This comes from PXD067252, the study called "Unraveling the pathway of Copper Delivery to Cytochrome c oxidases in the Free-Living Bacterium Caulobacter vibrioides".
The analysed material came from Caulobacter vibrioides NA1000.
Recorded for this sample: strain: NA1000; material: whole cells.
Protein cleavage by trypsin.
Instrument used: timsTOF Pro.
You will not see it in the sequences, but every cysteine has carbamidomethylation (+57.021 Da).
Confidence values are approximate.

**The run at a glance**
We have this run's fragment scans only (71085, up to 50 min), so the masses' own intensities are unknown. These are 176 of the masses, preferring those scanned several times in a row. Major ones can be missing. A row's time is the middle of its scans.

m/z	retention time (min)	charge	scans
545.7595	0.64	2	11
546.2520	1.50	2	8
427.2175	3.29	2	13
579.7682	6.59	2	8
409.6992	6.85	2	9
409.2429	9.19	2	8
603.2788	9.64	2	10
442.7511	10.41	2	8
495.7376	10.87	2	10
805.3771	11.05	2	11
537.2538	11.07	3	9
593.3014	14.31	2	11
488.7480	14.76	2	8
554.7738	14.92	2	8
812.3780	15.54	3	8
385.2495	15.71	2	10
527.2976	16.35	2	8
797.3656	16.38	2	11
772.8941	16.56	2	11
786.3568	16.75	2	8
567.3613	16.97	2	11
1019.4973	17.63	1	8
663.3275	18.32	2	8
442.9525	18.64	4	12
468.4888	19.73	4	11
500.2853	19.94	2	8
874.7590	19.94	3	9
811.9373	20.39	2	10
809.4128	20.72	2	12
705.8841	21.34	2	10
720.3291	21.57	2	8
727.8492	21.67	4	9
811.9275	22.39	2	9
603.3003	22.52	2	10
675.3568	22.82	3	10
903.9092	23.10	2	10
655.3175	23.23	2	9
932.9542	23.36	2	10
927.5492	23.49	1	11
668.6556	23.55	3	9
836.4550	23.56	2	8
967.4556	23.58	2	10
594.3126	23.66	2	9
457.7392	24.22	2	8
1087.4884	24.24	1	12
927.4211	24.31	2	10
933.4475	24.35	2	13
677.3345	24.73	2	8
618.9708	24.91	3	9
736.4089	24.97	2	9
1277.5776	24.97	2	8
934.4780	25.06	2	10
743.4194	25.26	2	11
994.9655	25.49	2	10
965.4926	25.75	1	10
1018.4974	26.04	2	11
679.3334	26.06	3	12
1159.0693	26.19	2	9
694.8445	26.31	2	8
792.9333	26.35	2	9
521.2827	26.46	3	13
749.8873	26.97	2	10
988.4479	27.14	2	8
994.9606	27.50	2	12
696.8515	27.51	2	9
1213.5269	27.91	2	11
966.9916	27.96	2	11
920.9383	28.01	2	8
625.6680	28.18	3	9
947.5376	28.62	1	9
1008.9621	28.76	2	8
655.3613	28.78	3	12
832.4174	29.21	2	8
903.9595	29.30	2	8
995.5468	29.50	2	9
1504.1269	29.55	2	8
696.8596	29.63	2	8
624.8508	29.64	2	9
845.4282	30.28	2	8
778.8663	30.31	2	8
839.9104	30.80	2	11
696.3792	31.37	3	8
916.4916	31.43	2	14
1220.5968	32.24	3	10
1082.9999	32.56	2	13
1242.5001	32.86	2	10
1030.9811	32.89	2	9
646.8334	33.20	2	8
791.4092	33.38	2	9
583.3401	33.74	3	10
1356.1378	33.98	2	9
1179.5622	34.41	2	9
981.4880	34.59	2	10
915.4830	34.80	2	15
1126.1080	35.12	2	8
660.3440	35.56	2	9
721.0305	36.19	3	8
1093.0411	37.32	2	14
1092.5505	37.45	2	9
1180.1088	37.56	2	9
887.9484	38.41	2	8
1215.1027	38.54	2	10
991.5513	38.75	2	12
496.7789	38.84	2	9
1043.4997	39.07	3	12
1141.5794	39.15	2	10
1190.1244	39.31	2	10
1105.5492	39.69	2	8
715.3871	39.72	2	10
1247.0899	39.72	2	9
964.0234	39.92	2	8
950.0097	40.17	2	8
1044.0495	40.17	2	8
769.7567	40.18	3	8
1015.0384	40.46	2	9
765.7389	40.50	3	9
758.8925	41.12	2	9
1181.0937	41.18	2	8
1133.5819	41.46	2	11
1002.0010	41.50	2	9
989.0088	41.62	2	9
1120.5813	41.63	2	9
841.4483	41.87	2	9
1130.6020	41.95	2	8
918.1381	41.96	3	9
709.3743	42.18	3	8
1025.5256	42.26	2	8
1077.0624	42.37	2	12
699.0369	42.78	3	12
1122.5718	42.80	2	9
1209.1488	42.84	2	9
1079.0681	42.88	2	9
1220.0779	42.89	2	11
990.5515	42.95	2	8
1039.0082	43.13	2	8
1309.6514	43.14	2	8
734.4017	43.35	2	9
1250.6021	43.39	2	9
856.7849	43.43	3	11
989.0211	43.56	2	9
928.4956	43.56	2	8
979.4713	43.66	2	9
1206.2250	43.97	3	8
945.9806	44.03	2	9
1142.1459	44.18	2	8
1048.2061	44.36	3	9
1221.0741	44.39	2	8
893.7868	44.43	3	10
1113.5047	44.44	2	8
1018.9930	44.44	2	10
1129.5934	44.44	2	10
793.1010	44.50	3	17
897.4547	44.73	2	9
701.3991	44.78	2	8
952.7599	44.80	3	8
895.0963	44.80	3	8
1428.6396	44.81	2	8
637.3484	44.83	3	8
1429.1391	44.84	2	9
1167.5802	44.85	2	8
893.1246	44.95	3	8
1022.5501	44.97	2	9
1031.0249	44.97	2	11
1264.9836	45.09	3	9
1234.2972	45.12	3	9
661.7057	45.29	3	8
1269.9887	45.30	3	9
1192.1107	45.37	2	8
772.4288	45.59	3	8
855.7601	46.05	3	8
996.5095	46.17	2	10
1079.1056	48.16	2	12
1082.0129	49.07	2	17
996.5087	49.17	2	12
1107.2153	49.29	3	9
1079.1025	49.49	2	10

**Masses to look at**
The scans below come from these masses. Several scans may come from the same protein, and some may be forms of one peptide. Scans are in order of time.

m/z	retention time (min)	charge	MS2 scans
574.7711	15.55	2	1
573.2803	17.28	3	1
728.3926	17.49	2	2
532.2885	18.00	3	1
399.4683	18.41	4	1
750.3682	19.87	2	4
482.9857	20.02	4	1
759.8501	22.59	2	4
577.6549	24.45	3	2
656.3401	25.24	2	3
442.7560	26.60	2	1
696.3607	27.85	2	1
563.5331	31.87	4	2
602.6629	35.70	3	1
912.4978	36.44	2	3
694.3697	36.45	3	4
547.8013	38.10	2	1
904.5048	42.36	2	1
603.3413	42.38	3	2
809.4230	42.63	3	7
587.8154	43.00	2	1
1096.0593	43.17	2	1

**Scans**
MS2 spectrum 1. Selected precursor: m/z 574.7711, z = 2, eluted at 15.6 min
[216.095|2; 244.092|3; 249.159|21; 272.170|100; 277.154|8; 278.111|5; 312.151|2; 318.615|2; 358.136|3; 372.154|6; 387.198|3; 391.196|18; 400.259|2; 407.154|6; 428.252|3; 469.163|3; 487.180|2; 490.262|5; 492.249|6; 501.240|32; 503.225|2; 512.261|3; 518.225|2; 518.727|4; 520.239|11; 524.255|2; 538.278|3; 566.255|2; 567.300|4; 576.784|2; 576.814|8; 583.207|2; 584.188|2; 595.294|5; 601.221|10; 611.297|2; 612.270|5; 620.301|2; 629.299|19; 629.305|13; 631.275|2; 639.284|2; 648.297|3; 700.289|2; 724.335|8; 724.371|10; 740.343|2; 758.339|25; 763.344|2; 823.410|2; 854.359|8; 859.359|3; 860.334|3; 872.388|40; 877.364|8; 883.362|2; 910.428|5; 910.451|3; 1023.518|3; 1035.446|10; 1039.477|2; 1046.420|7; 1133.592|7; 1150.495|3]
Leading candidate: LYNEQGGDPR [firm]
Source protein: Electron transfer flavoprotein-ubiquinone oxidoreductase (fzeA, A0A0H3C7Z9)
Ions assigned: 216.095 = internal NE-CO, 244.092 = internal NE, 249.159 = a2, 272.170 = y2, 277.154 = b2, 278.111 = internal YN, 358.136 = internal QGGD, 387.198 = y3, 391.196 = b3, 407.154 = internal YNE, 501.240 = y5, 518.225 = y9++, 520.239 = b4, 566.255 = prec-NH3++, 612.270 = y6-NH3, 620.301 = a5, 629.299 = y6, 631.275 = b5-NH3, 648.297 = b5, 758.339 = y7, 859.359 = b8-H2O, 860.334 = b8-NH3, 872.388 = y8, 877.364 = b8, 1035.446 = y9

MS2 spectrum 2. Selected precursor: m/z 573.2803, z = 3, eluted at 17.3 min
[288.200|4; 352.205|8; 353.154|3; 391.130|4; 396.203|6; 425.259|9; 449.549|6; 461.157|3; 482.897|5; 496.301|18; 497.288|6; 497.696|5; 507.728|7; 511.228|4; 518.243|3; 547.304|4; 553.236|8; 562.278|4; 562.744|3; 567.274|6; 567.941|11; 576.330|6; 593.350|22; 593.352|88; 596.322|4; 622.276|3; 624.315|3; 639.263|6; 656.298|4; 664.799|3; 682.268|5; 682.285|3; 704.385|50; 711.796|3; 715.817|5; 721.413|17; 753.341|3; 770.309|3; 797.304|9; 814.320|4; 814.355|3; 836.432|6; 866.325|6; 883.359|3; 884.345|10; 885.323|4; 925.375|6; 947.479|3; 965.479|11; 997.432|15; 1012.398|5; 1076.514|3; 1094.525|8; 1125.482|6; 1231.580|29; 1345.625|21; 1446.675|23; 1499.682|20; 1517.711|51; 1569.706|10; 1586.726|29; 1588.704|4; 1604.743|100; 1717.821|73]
Leading candidate: LSATNHEEDQPAHLR [firm]
Source protein: Electron transfer flavoprotein-ubiquinone oxidoreductase (fzeA, A0A0H3C7Z9)
Ions assigned: 288.200 = y2, 425.259 = y3, 482.897 = y12+++, 496.301 = y4, 567.274 = prec-H2O+++, 576.330 = y5-NH3, 593.352 = y5, 624.315 = b6, 664.799 = y11-NH3++, 704.385 = y6-NH3, 715.817 = b13++, 721.413 = y6, 836.432 = y7, 947.479 = y8-H2O, 965.479 = y8, 997.432 = b9, 1076.514 = y9-H2O, 1094.525 = y9, 1125.482 = b10, 1231.580 = y10, 1345.625 = y11, 1446.675 = y12, 1499.682 = y13-H2O, 1517.711 = y13, 1586.726 = y14-H2O, 1604.743 = y14, 1717.821 = prec

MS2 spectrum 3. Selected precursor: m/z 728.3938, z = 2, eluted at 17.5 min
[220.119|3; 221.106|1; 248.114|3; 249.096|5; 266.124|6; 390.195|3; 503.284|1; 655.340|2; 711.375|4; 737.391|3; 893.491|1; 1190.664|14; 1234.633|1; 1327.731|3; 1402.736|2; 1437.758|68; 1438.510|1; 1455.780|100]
Leading candidate: QHPTVRPHLEGGK [firm]
Source protein: Electron transfer flavoprotein-ubiquinone oxidoreductase (fzeA, A0A0H3C7Z9)
Ions assigned: 248.114 = b2-H2O, 249.096 = b2-NH3, 266.124 = b2, 390.195 = y4, 503.284 = y5, 655.340 = b12++, 737.391 = y7, 893.491 = y8, 1190.664 = y11, 1234.633 = b11-H2O, 1327.731 = y12, 1455.780 = prec

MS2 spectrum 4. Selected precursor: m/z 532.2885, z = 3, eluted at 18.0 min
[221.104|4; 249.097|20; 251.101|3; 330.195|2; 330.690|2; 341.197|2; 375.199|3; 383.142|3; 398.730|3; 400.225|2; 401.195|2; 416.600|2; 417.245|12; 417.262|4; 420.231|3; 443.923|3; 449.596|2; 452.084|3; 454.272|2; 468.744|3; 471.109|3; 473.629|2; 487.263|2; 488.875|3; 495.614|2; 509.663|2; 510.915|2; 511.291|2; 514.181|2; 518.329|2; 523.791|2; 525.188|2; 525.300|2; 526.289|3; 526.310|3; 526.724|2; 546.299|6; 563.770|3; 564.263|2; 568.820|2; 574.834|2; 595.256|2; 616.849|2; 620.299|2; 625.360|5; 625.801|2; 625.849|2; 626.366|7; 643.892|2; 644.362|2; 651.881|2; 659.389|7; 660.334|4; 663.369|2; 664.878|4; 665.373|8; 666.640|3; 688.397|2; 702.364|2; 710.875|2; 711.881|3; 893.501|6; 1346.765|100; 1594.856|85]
Leading candidate: [Gln->pyro-Glu]-QHPTVRPHLEGGKR [firm]
Source protein: Electron transfer flavoprotein-ubiquinone oxidoreductase (fzeA, A0A0H3C7Z9)
Ions assigned: 221.104 = a2, 249.097 = b2, 330.195 = y6++, 398.730 = y7++, 400.225 = y4-NH3, 417.245 = y11+++, 417.262 = y4, 449.596 = y12+++, 468.744 = b8++, 525.300 = y9++, 526.289 = prec-H2O+++, 546.299 = y5, 574.834 = y10++, 616.849 = y11-NH3++, 625.360 = y11++, 659.389 = y6, 664.878 = y12-H2O++, 665.373 = y12-NH3++, 702.364 = b6, 710.875 = b13++, 893.501 = y8, 1346.765 = y12, 1594.856 = prec

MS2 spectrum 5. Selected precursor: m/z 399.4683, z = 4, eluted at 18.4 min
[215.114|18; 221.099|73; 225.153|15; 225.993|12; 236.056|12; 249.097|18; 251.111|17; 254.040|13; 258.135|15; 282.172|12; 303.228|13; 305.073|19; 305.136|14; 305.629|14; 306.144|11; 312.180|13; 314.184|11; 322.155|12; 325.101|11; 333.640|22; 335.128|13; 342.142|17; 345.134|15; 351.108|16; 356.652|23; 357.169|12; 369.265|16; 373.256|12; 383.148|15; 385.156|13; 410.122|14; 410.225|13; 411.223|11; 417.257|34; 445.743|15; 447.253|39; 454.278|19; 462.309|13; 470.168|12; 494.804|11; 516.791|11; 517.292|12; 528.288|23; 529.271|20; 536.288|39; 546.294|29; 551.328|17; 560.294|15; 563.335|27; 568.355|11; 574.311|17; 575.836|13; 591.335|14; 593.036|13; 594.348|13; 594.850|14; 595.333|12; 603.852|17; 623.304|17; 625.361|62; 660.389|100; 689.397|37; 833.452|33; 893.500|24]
The same neutral mass as scan 4, in a different charge state and at about the same time. The peaks in common include that scan's b2, y4, y5, y8 and y11++.
Leading candidate: [Gln->pyro-Glu]-QHPTVRPHLEGGKR [good]
Source protein: Electron transfer flavoprotein-ubiquinone oxidoreductase (fzeA, A0A0H3C7Z9)
Ions assigned: 221.099 = a2, 249.097 = b2, 417.257 = y4, 447.253 = y8++, 454.278 = internal PTVR, 516.791 = y9-NH3++, 517.292 = y9-NH3++ isotope, 528.288 = y5-H2O, 529.271 = y5-NH3, 546.294 = y5, 551.328 = internal PTVRP, 625.361 = y11++, 893.500 = y8

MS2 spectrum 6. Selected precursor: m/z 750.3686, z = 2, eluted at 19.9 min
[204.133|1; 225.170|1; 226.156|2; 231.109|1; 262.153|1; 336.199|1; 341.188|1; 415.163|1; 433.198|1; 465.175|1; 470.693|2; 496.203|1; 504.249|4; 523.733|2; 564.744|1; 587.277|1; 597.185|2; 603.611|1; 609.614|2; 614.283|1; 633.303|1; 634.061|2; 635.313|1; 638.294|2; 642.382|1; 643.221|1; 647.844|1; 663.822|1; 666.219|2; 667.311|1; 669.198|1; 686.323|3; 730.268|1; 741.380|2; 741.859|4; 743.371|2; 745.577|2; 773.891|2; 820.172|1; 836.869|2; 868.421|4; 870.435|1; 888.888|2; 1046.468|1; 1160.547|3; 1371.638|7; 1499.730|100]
Leading candidate: KPDYQPGMELHGK [firm]
Source protein: Electron transfer flavoprotein-ubiquinone oxidoreductase (fzeA, A0A0H3C7Z9)
Ions assigned: 204.133 = y2, 226.156 = b2, 341.188 = b3, 504.249 = b4, 523.733 = b9++, 614.283 = b5-H2O, 686.323 = y12++, 741.859 = prec-NH3++, 868.421 = y8, 1046.468 = b9, 1371.638 = y12, 1499.730 = prec

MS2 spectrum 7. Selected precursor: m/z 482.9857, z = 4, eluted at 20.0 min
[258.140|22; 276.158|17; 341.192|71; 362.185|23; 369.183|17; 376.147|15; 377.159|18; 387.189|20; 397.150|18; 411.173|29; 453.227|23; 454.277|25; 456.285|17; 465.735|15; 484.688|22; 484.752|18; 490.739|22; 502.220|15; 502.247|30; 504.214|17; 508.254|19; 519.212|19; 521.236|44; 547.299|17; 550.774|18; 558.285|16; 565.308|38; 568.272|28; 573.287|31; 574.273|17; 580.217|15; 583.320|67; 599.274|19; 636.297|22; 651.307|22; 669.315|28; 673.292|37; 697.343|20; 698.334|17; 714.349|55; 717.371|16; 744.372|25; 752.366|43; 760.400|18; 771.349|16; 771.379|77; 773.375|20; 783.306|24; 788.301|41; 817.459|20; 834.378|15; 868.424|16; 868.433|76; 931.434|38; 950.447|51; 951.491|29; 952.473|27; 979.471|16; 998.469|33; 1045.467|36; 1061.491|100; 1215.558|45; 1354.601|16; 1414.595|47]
Leading candidate: DGEKKPDYQPGMELHGK [firm]
Source protein: Electron transfer flavoprotein-ubiquinone oxidoreductase (fzeA, A0A0H3C7Z9)
Ions assigned: 341.192 = y3, 376.147 = internal PDY, 387.189 = y10+++, 454.277 = y4, 558.285 = b5, 565.308 = y5-H2O, 583.320 = y5, 599.274 = b11-H2O++, 714.349 = y6, 771.379 = y7, 868.433 = y8, 979.471 = y9-NH3, 1061.491 = b9, 1215.558 = b11, 1354.601 = y12-NH3

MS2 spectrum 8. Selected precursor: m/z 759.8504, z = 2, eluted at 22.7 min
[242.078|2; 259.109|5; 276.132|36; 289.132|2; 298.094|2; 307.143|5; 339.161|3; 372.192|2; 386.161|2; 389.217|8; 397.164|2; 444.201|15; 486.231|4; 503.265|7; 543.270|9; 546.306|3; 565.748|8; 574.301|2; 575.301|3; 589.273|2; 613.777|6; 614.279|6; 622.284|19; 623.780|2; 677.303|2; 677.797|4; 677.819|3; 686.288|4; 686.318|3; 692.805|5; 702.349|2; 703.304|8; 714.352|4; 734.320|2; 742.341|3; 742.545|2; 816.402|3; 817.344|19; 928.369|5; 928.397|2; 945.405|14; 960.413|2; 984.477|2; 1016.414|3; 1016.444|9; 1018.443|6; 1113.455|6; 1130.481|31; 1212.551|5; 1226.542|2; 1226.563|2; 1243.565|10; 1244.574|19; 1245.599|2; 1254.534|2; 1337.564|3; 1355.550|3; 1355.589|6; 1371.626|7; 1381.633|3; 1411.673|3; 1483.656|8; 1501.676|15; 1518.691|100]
Leading candidate: FQINAQNCVHCK [firm]
Source protein: Electron transfer flavoprotein-ubiquinone oxidoreductase (fzeA, A0A0H3C7Z9)
Ions assigned: 259.109 = b2-NH3, 276.132 = b2, 289.132 = y2-H2O, 298.094 = internal HC, 307.143 = y2, 372.192 = b3-NH3, 389.217 = b3, 397.164 = internal CVH, 444.201 = y3, 486.231 = b4-NH3, 503.265 = b4, 543.270 = y4, 546.306 = a5, 565.748 = y9++, 574.301 = b5, 613.777 = y10-NH3++, 614.279 = y10-NH3++ isotope, 622.284 = y10++, 677.797 = b11-H2O++, 686.288 = y5-NH3, 686.318 = y11++, 702.349 = b6, 703.304 = y5, 816.402 = b7, 817.344 = y6, 928.369 = y7-NH3, 945.405 = y7, 1016.444 = y8, 1113.455 = y9-NH3, 1130.481 = y9, 1212.551 = b10, 1226.542 = y10-NH3, 1243.565 = y10, 1355.550 = b11-NH3, 1371.626 = y11, 1518.691 = prec

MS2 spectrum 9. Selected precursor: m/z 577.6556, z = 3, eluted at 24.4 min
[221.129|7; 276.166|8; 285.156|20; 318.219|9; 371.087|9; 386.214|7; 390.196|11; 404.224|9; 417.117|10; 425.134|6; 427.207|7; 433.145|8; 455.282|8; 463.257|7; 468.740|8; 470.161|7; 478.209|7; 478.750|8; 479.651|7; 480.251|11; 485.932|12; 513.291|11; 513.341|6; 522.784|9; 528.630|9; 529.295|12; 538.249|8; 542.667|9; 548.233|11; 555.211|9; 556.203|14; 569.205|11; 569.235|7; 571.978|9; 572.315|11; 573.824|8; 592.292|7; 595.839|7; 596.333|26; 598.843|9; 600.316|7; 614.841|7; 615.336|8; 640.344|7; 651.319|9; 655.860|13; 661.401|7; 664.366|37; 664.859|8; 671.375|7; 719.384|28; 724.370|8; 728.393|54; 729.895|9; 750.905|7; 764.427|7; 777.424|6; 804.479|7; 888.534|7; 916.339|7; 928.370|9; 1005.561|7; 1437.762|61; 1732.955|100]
Leading candidate: FKQHPTVRPHLEGGK [firm]
Source protein: Electron transfer flavoprotein-ubiquinone oxidoreductase (fzeA, A0A0H3C7Z9)
Ions assigned: 276.166 = b2, 386.214 = b3-H2O, 390.196 = y4, 404.224 = b3, 485.932 = y13+++, 528.630 = y14+++, 571.978 = prec-NH3+++, 572.315 = prec-NH3+++ isotope, 595.839 = y11++, 614.841 = b10++, 640.344 = y6, 655.860 = y12-NH3++, 664.366 = y12++, 671.375 = b11++, 719.384 = y7-H2O, 728.393 = y13++, 764.427 = b13++, 1437.762 = y13-H2O

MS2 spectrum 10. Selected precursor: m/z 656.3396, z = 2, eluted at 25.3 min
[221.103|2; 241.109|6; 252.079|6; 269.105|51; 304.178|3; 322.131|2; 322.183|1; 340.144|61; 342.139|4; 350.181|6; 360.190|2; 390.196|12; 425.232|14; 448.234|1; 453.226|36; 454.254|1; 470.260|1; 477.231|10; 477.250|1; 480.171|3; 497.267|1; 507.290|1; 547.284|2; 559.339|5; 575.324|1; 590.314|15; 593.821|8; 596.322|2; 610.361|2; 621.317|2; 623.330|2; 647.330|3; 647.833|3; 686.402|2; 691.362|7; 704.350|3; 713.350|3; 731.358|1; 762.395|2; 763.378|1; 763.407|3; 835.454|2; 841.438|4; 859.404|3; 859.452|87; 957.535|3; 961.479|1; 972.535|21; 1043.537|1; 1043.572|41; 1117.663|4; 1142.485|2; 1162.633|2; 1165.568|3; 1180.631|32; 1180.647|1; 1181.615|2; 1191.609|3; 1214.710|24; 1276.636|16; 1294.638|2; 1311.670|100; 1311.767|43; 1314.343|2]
Leading candidate: MHALPATLSGGEK [firm]
Source protein: Cell division ATP-binding protein FtsE (ftsE, A0A0H3CBQ9)
Ions assigned: 241.109 = a2, 269.105 = b2, 322.131 = b3-H2O, 340.144 = b3, 390.196 = y4, 425.232 = a4, 453.226 = b4, 470.260 = internal PATLS, 477.231 = y5, 590.314 = y6, 621.317 = b6, 647.330 = prec-H2O++, 647.833 = prec-NH3++, 691.362 = y7, 704.350 = b7-H2O, 762.395 = y8, 835.454 = b8, 841.438 = y9-H2O, 859.452 = y9, 972.535 = y10, 1043.572 = y11, 1165.568 = b12, 1180.631 = y12, 1311.670 = prec

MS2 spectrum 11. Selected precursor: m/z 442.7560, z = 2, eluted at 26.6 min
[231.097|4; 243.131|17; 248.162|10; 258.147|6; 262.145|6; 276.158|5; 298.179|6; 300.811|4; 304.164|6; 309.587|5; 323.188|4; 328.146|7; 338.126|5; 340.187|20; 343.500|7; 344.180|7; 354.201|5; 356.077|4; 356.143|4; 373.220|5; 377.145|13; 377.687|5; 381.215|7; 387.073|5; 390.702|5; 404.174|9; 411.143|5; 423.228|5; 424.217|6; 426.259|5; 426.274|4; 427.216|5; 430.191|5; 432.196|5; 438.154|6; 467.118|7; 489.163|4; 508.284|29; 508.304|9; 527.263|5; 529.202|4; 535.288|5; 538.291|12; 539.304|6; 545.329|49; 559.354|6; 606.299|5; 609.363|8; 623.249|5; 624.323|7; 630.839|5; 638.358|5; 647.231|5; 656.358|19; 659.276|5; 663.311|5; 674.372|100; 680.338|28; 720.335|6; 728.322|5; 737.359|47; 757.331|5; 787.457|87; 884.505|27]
Leading candidate: PLETPVTK [firm]
Source protein: Electron transfer flavoprotein-ubiquinone oxidoreductase (fzeA, A0A0H3C7Z9)
Ions assigned: 231.097 = internal ET, 248.162 = y2, 298.179 = internal TPV, 340.187 = b3, 344.180 = internal LET, 423.228 = b4-H2O, 426.274 = y4-H2O, 427.216 = internal ETPV, 538.291 = b5, 545.329 = y5, 656.358 = y6-H2O, 674.372 = y6, 787.457 = y7, 884.505 = prec

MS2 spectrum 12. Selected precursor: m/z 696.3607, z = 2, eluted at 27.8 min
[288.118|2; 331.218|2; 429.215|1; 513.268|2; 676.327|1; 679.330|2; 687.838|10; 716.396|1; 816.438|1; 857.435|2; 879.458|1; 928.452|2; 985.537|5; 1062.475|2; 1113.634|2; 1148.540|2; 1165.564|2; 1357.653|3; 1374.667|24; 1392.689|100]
Leading candidate: DYKPIVYPKPDG [good]
Source protein: Electron transfer flavoprotein-ubiquinone oxidoreductase (fzeA, A0A0H3C7Z9)
Ions assigned: 288.118 = y3, 513.268 = y5, 676.327 = y6, 716.396 = b6, 879.458 = b7, 985.537 = y9, 1113.634 = y10

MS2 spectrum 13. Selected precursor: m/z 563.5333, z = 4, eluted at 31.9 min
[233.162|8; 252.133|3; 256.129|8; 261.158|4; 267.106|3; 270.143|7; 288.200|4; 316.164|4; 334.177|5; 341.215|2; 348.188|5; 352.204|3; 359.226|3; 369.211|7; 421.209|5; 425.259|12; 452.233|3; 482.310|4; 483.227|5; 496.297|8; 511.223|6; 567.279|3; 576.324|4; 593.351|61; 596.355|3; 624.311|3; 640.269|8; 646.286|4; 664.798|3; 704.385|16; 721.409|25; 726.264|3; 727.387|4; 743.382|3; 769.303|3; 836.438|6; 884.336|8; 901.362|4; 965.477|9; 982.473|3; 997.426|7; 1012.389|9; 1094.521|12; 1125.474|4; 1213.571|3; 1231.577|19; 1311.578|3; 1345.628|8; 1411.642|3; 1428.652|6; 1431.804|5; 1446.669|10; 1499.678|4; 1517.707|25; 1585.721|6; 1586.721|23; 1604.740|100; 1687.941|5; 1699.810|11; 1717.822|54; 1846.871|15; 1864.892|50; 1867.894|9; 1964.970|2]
Relative to scan 2, the neutral mass is about 533.29 Da heavier. The peaks in common include that scan's y7, y8, y9, y10, y11, y12, y13 and y14.
Leading candidate: LSSVFLSATNHEEDQPAHLR [firm]
Source protein: Electron transfer flavoprotein-ubiquinone oxidoreductase (fzeA, A0A0H3C7Z9)
Ions assigned: 233.162 = internal FL-CO, 261.158 = internal FL, 267.106 = internal HE, 270.143 = b3-H2O, 288.200 = y2, 316.164 = internal SVF-H2O, 334.177 = internal SVF, 348.188 = internal FLS, 369.211 = b4-H2O, 421.209 = internal SSVF, 425.259 = y3, 496.297 = y4, 576.324 = y5-NH3, 593.351 = y5, 664.798 = y11-NH3++, 704.385 = y6-NH3, 721.409 = y6, 836.438 = y7, 965.477 = y8, 1094.521 = y9, 1213.571 = y10-H2O, 1231.577 = y10, 1345.628 = y11, 1428.652 = y12-H2O, 1446.669 = y12, 1517.707 = y13, 1586.721 = y14-H2O, 1604.740 = y14, 1699.810 = y15-H2O, 1717.822 = y15, 1846.871 = y16-H2O, 1864.892 = y16

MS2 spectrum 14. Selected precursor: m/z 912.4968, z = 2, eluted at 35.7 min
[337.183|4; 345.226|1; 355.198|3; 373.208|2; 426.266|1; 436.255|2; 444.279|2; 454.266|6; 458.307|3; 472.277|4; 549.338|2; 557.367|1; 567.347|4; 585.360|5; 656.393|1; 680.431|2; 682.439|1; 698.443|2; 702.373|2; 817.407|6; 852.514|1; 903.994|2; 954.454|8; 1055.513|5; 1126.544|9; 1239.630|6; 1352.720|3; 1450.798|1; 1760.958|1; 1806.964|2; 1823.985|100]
Leading candidate: LGTTVLIATHDEDLVAR [firm]
Source protein: Cell division ATP-binding protein FtsE (ftsE, A0A0H3CBQ9)
Ions assigned: 345.226 = y3, 355.198 = b4-H2O, 373.208 = b4, 444.279 = a5, 454.266 = b5-H2O, 458.307 = y4, 472.277 = b5, 557.367 = a6, 567.347 = b6-H2O, 585.360 = b6, 680.431 = b7-H2O, 698.443 = b7, 702.373 = y6, 817.407 = y7, 852.514 = b9-H2O, 903.994 = prec-NH3++, 954.454 = y8, 1055.513 = y9, 1126.544 = y10, 1239.630 = y11, 1352.720 = y12, 1823.985 = prec

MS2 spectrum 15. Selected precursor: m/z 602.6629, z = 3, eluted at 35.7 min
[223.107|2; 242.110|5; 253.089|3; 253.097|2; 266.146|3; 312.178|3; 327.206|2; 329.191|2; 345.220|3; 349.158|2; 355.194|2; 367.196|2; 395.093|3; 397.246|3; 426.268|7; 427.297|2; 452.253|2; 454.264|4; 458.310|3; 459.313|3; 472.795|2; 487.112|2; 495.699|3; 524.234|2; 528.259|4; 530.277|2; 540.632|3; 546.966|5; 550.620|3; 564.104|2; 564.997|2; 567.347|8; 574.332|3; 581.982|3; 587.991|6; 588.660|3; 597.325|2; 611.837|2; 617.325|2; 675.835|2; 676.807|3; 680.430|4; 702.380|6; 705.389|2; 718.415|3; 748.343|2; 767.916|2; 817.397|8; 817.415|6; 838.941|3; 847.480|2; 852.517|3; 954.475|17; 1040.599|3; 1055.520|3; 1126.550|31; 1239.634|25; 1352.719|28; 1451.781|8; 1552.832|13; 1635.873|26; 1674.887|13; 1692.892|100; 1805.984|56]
Relative to scan 14, this peptide measures about 18.01 Da lighter. Shared peaks include that scan's y4, y6, y7, y8, y9, y10, y11 and y12. Moved by the same mass: scan 14's b4 to 355.194, b5 to 454.264, b6 to 567.347, b7 to 680.430.
Leading candidate: LGTT[Dehydrated]VLIATHDEDLVAR [fair]; or LGT[Dehydrated]TVLIATHDEDLVAR [speculative]
Same sequence; the site is what is uncertain.
Source protein: Cell division ATP-binding protein FtsE (ftsE, A0A0H3CBQ9)
Ions assigned (first sequence): 345.220 = y3, 355.194 = b4, 397.246 = internal TT[Dehydrated]VL, 426.268 = a5, 454.264 = b5, 458.310 = y4, 528.259 = y9++, 567.347 = b6, 617.325 = b12++, 680.430 = b7, 702.380 = y6, 767.916 = y14++, 817.397 = y7, 852.517 = b9, 954.475 = y8, 1055.520 = y9, 1126.550 = y10, 1239.634 = y11, 1352.719 = y12, 1451.781 = y13, 1635.873 = y15, 1674.887 = y16-H2O, 1692.892 = y16, 1805.984 = prec

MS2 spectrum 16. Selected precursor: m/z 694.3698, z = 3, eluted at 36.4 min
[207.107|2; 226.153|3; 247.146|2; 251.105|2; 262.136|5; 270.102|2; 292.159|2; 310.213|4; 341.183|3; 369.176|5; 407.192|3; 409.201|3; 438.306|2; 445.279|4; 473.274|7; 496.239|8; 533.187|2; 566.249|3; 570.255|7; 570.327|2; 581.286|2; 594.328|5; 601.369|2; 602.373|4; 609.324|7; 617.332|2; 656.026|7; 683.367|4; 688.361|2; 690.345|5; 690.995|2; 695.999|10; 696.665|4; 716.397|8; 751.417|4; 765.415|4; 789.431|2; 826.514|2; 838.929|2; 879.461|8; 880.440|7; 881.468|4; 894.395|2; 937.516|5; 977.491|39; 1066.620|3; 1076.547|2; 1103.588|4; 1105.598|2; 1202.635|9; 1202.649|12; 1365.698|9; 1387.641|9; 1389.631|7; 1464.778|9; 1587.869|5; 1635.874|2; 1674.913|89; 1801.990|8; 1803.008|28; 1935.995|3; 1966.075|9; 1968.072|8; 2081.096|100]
Relative to scan 12, the neutral mass is about 689.38 Da heavier. The peaks in common include scan 12's b6 and b7. Moved by the same mass: that scan's y3 to 977.491 (y9 here), y5 to 1202.635 (y11 here), y6 to 1365.698 (y12 here), y9 to 1674.913 (y15 here), y10 to 1803.008 (y16 here).
Leading candidate: DYKPIVYPKPDGVISFDK [firm]
Source protein: Electron transfer flavoprotein-ubiquinone oxidoreductase (fzeA, A0A0H3C7Z9)
Ions assigned: 226.153 = internal KP, 251.105 = a2, 262.136 = y2, 310.213 = internal PIV, 341.183 = internal KPD, 369.176 = internal PDGV, 407.192 = b3, 409.201 = y3, 438.306 = internal KPIV, 473.274 = internal PIVY, 496.239 = y4, 570.327 = internal PIVYP, 594.328 = internal PKPDGV, 609.324 = y5, 617.332 = b5, 656.026 = y17+++, 683.367 = y12++, 688.361 = prec-H2O+++, 716.397 = b6, 765.415 = y7, 789.431 = y14++, 879.461 = b7, 880.440 = y8, 977.491 = y9, 1105.598 = y10, 1202.635 = y11, 1365.698 = y12, 1464.778 = y13, 1674.913 = y15, 1803.008 = y16, 1966.075 = y17, 2081.096 = prec

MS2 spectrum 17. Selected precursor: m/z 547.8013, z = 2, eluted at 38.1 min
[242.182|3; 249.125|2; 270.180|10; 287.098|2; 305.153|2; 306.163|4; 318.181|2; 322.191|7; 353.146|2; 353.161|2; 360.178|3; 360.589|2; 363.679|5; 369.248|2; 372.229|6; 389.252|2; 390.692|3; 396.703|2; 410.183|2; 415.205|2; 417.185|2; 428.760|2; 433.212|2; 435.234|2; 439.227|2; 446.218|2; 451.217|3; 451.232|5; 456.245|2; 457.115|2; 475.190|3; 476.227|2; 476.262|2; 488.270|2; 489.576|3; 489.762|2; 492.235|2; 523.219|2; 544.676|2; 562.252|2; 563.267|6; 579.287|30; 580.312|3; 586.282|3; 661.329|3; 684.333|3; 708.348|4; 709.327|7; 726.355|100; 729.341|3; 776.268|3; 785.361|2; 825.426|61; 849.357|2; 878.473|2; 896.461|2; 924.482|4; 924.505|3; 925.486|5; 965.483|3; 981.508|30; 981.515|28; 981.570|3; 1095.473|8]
Leading candidate: IGVVFQEFR [firm]
Source protein: Cell division ATP-binding protein FtsE (ftsE, A0A0H3CBQ9)
Ions assigned: 242.182 = a3, 270.180 = b3, 322.191 = y2, 363.679 = y5++, 369.248 = b4, 433.212 = y3-H2O, 451.232 = y3, 562.252 = y4-NH3, 579.287 = y4, 708.348 = y5-H2O, 709.327 = y5-NH3, 726.355 = y5, 825.426 = y6, 924.505 = y7, 981.515 = y8

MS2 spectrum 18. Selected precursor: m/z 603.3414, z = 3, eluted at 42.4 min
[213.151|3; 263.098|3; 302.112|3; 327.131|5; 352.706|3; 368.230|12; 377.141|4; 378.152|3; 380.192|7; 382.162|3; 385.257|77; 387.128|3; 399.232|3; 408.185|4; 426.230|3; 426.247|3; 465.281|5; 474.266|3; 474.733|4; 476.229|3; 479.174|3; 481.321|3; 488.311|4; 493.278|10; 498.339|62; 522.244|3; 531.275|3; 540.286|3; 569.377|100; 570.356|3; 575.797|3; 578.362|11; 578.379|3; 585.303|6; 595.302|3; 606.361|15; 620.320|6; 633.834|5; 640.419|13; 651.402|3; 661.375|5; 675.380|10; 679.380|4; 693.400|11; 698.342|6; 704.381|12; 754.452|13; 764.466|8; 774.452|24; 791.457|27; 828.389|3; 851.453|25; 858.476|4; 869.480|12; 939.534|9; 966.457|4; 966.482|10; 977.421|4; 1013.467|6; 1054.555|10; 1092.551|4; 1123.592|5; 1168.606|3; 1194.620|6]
Leading candidate: LLEHLSVFDNAALPLR [firm]
Source protein: Cell division ATP-binding protein FtsE (ftsE, A0A0H3CBQ9)
Ions assigned: 368.230 = y3-NH3, 380.192 = internal LEH, 385.257 = y3, 426.247 = y8-H2O++, 465.281 = a4, 481.321 = y4-NH3, 493.278 = b4, 498.339 = y4, 569.377 = y5, 575.797 = b10-H2O++, 578.362 = a5, 606.361 = b5, 620.320 = b11++, 640.419 = y6, 675.380 = b6-H2O, 693.400 = b6, 754.452 = y7, 774.452 = b7-H2O, 869.480 = y8, 939.534 = b8, 1054.555 = b9, 1168.606 = b10
Probably co-isolated: GALDFTDLIDK (2+, m/z 604.31): 488.311 = y4, 704.381 = y6, 851.453 = y7, 966.482 = y8

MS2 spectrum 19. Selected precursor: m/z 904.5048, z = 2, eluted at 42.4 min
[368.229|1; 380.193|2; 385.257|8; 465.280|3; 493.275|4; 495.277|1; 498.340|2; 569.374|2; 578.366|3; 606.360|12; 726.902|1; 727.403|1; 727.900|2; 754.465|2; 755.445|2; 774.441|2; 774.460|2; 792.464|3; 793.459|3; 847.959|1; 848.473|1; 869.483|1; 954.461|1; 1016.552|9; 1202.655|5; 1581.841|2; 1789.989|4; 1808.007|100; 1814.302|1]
Same neutral mass as scan 18, at another charge and at about the same time. Shared peaks include that scan's b4, b5, y3, y4, y5, y7 and y8.
Leading candidate: LLEHLSVFDNAALPLR [firm]
Source protein: Cell division ATP-binding protein FtsE (ftsE, A0A0H3CBQ9)
Ions assigned: 368.229 = y3-NH3, 380.193 = internal LEH, 385.257 = y3, 465.280 = a4, 493.275 = b4, 498.340 = y4, 569.374 = y5, 578.366 = a5, 606.360 = b5, 726.902 = y13++, 727.403 = y13++ isotope, 727.900 = y13++ 2nd isotope, 754.465 = y7, 774.460 = b7-H2O, 792.464 = b7, 847.959 = y15++, 869.483 = y8, 1016.552 = y9, 1202.655 = y11, 1581.841 = y14, 1808.007 = prec

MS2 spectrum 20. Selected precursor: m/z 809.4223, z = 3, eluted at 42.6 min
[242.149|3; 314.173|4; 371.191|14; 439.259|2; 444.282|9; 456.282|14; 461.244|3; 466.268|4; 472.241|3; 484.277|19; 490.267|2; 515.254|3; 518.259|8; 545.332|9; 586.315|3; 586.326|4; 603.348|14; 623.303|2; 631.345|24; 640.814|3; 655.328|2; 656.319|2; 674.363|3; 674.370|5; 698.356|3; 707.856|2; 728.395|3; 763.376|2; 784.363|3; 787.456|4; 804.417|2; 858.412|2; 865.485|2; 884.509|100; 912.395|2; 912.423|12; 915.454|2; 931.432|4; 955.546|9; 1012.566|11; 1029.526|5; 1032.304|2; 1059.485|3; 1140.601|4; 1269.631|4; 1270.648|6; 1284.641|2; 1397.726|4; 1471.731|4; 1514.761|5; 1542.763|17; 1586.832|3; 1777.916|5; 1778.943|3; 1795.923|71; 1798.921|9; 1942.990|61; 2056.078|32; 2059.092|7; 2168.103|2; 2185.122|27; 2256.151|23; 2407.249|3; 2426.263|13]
Against scan 11, the neutral mass is about 1541.75 Da heavier. Recurring here: scan 11's y5, y6 and y7.
Leading candidate: GLAELFPNWKEEGAPLETPVTK [firm]
Source protein: Electron transfer flavoprotein-ubiquinone oxidoreductase (fzeA, A0A0H3C7Z9)
Ions assigned: 242.149 = b3, 314.173 = internal LAE, 371.191 = b4, 444.282 = y4, 456.282 = a5, 466.268 = b5-H2O, 484.277 = b5, 545.332 = y5, 603.348 = a6, 631.345 = b6, 674.370 = y6, 707.856 = b12++, 728.395 = b7, 763.376 = b14-NH3++, 784.363 = internal PNWKEE, 787.456 = y7, 884.509 = y8, 955.546 = y9, 1012.566 = y10, 1270.648 = y12, 1471.731 = b13, 1514.761 = a14, 1542.763 = b14, 1777.916 = y16-H2O, 1795.923 = y16, 1942.990 = y17, 2056.078 = y18, 2168.103 = y19-NH3, 2185.122 = y19, 2256.151 = y20, 2426.263 = prec

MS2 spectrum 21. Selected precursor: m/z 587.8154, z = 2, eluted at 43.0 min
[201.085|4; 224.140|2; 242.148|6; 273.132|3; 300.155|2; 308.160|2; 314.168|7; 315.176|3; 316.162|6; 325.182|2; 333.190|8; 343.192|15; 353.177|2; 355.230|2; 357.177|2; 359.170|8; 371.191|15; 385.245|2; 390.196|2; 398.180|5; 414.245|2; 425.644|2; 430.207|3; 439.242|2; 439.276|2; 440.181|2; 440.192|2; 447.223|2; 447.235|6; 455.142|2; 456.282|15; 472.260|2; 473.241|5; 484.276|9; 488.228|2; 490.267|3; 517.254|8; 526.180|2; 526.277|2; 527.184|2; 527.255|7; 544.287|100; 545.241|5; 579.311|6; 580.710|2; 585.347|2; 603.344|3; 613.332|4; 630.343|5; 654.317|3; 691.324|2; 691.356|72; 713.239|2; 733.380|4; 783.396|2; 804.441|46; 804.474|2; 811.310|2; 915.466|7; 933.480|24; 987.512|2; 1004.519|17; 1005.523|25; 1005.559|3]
Against scan 20, this peptide measures about 1251.63 Da lighter. The peaks in common include scan 20's b3, b4 and b5. Shifted by that mass: scan 20's y16 to 544.287 (y4 here), y17 to 691.356 (y5 here), y18 to 804.441 (y6 here), y19 to 933.480 (y7 here), y20 to 1004.519 (y8 here).
Leading candidate: GLAELFPNWK [firm]
Source protein: Electron transfer flavoprotein-ubiquinone oxidoreductase (fzeA, A0A0H3C7Z9)
Ions assigned: 201.085 = internal AE, 224.140 = b3-H2O, 242.148 = b3, 314.168 = internal LAE, 316.162 = y2-NH3, 333.190 = y2, 353.177 = b4-H2O, 359.170 = internal FPN, 371.191 = b4, 398.180 = internal PNW, 430.207 = y3-NH3, 447.235 = y3, 456.282 = a5, 484.276 = b5, 526.277 = y4-H2O, 527.255 = y4-NH3, 544.287 = y4, 613.332 = b6-H2O, 691.356 = y5, 804.441 = y6, 915.466 = y7-H2O, 933.480 = y7, 1004.519 = y8

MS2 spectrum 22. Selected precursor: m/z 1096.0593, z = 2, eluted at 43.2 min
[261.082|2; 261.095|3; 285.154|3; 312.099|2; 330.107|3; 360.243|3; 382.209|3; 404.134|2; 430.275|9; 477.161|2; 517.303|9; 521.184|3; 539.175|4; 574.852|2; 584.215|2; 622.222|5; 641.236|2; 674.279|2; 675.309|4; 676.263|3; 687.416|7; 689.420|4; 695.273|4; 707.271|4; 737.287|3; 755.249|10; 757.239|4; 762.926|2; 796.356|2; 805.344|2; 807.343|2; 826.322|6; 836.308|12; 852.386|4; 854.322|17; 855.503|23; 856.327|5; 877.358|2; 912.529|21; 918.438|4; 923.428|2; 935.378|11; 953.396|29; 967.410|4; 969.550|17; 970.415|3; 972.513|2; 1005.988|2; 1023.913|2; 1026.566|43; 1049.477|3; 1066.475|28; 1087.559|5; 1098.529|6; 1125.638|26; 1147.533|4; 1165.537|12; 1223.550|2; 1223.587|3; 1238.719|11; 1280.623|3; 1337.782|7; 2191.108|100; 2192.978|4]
Leading candidate: ESMEYDVVIVGGGPAGLSAAIR [firm]
Source protein: Electron transfer flavoprotein-ubiquinone oxidoreductase (fzeA, A0A0H3C7Z9)
Ions assigned: 330.107 = b3-H2O, 430.275 = y4, 477.161 = b4, 517.303 = y5, 539.175 = internal MEYD, 622.222 = b5-H2O, 687.416 = y7, 755.249 = b6, 826.322 = a7, 836.308 = b7-H2O, 854.322 = b7, 855.503 = y9, 912.529 = y10, 935.378 = b8-H2O, 953.396 = b8, 969.550 = y11, 1026.566 = y12, 1066.475 = b9, 1087.559 = prec-NH3++, 1125.638 = y13, 1147.533 = b10-H2O, 1165.537 = b10, 1238.719 = y14, 1337.782 = y15, 2191.108 = prec

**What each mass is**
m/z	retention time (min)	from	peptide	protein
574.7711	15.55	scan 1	LYNEQGGDPR	fzeA
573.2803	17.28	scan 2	LSATNHEEDQPAHLR	fzeA
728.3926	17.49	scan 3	QHPTVRPHLEGGK	fzeA
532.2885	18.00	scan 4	[Gln->pyro-Glu]-QHPTVRPHLEGGKR	fzeA
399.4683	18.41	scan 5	[Gln->pyro-Glu]-QHPTVRPHLEGGKR	fzeA
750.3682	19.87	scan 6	KPDYQPGMELHGK	fzeA
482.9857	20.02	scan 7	DGEKKPDYQPGMELHGK	fzeA
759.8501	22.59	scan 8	FQINAQNCVHCK	fzeA
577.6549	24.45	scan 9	FKQHPTVRPHLEGGK	fzeA
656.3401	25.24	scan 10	MHALPATLSGGEK	ftsE
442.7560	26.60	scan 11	PLETPVTK	fzeA
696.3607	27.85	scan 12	DYKPIVYPKPDG	fzeA
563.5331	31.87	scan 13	LSSVFLSATNHEEDQPAHLR	fzeA
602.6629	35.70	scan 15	LGTT[Dehydrated]VLIATHDEDLVAR (site uncertain)	ftsE
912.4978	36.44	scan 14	LGTTVLIATHDEDLVAR	ftsE
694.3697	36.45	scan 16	DYKPIVYPKPDGVISFDK	fzeA
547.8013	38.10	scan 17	IGVVFQEFR	ftsE
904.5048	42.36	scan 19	LLEHLSVFDNAALPLR	ftsE
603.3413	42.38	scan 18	LLEHLSVFDNAALPLR	ftsE
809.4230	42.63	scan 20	GLAELFPNWKEEGAPLETPVTK	fzeA
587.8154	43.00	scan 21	GLAELFPNWK	fzeA
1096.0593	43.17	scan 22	ESMEYDVVIVGGGPAGLSAAIR	fzeA

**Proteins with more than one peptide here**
- Scans 1, 2, 3, 4, 5, 6, 7, 8, 9, 11, 12, 13, 16, 20, 21 and 22: 15 peptides of Electron transfer flavoprotein-ubiquinone oxidoreductase (fzeA, A0A0H3C7Z9). These scans cover residues 8-29, 66-87, 168-184, 285-300, 442-479 and 510-531 of its 558 residues.
- Scans 10, 14, 15, 17, 18 and 19: 4 peptides of Cell division ATP-binding protein FtsE (ftsE, A0A0H3CBQ9). These scans cover residues 94-118, 144-156 and 199-215 of its 235 residues.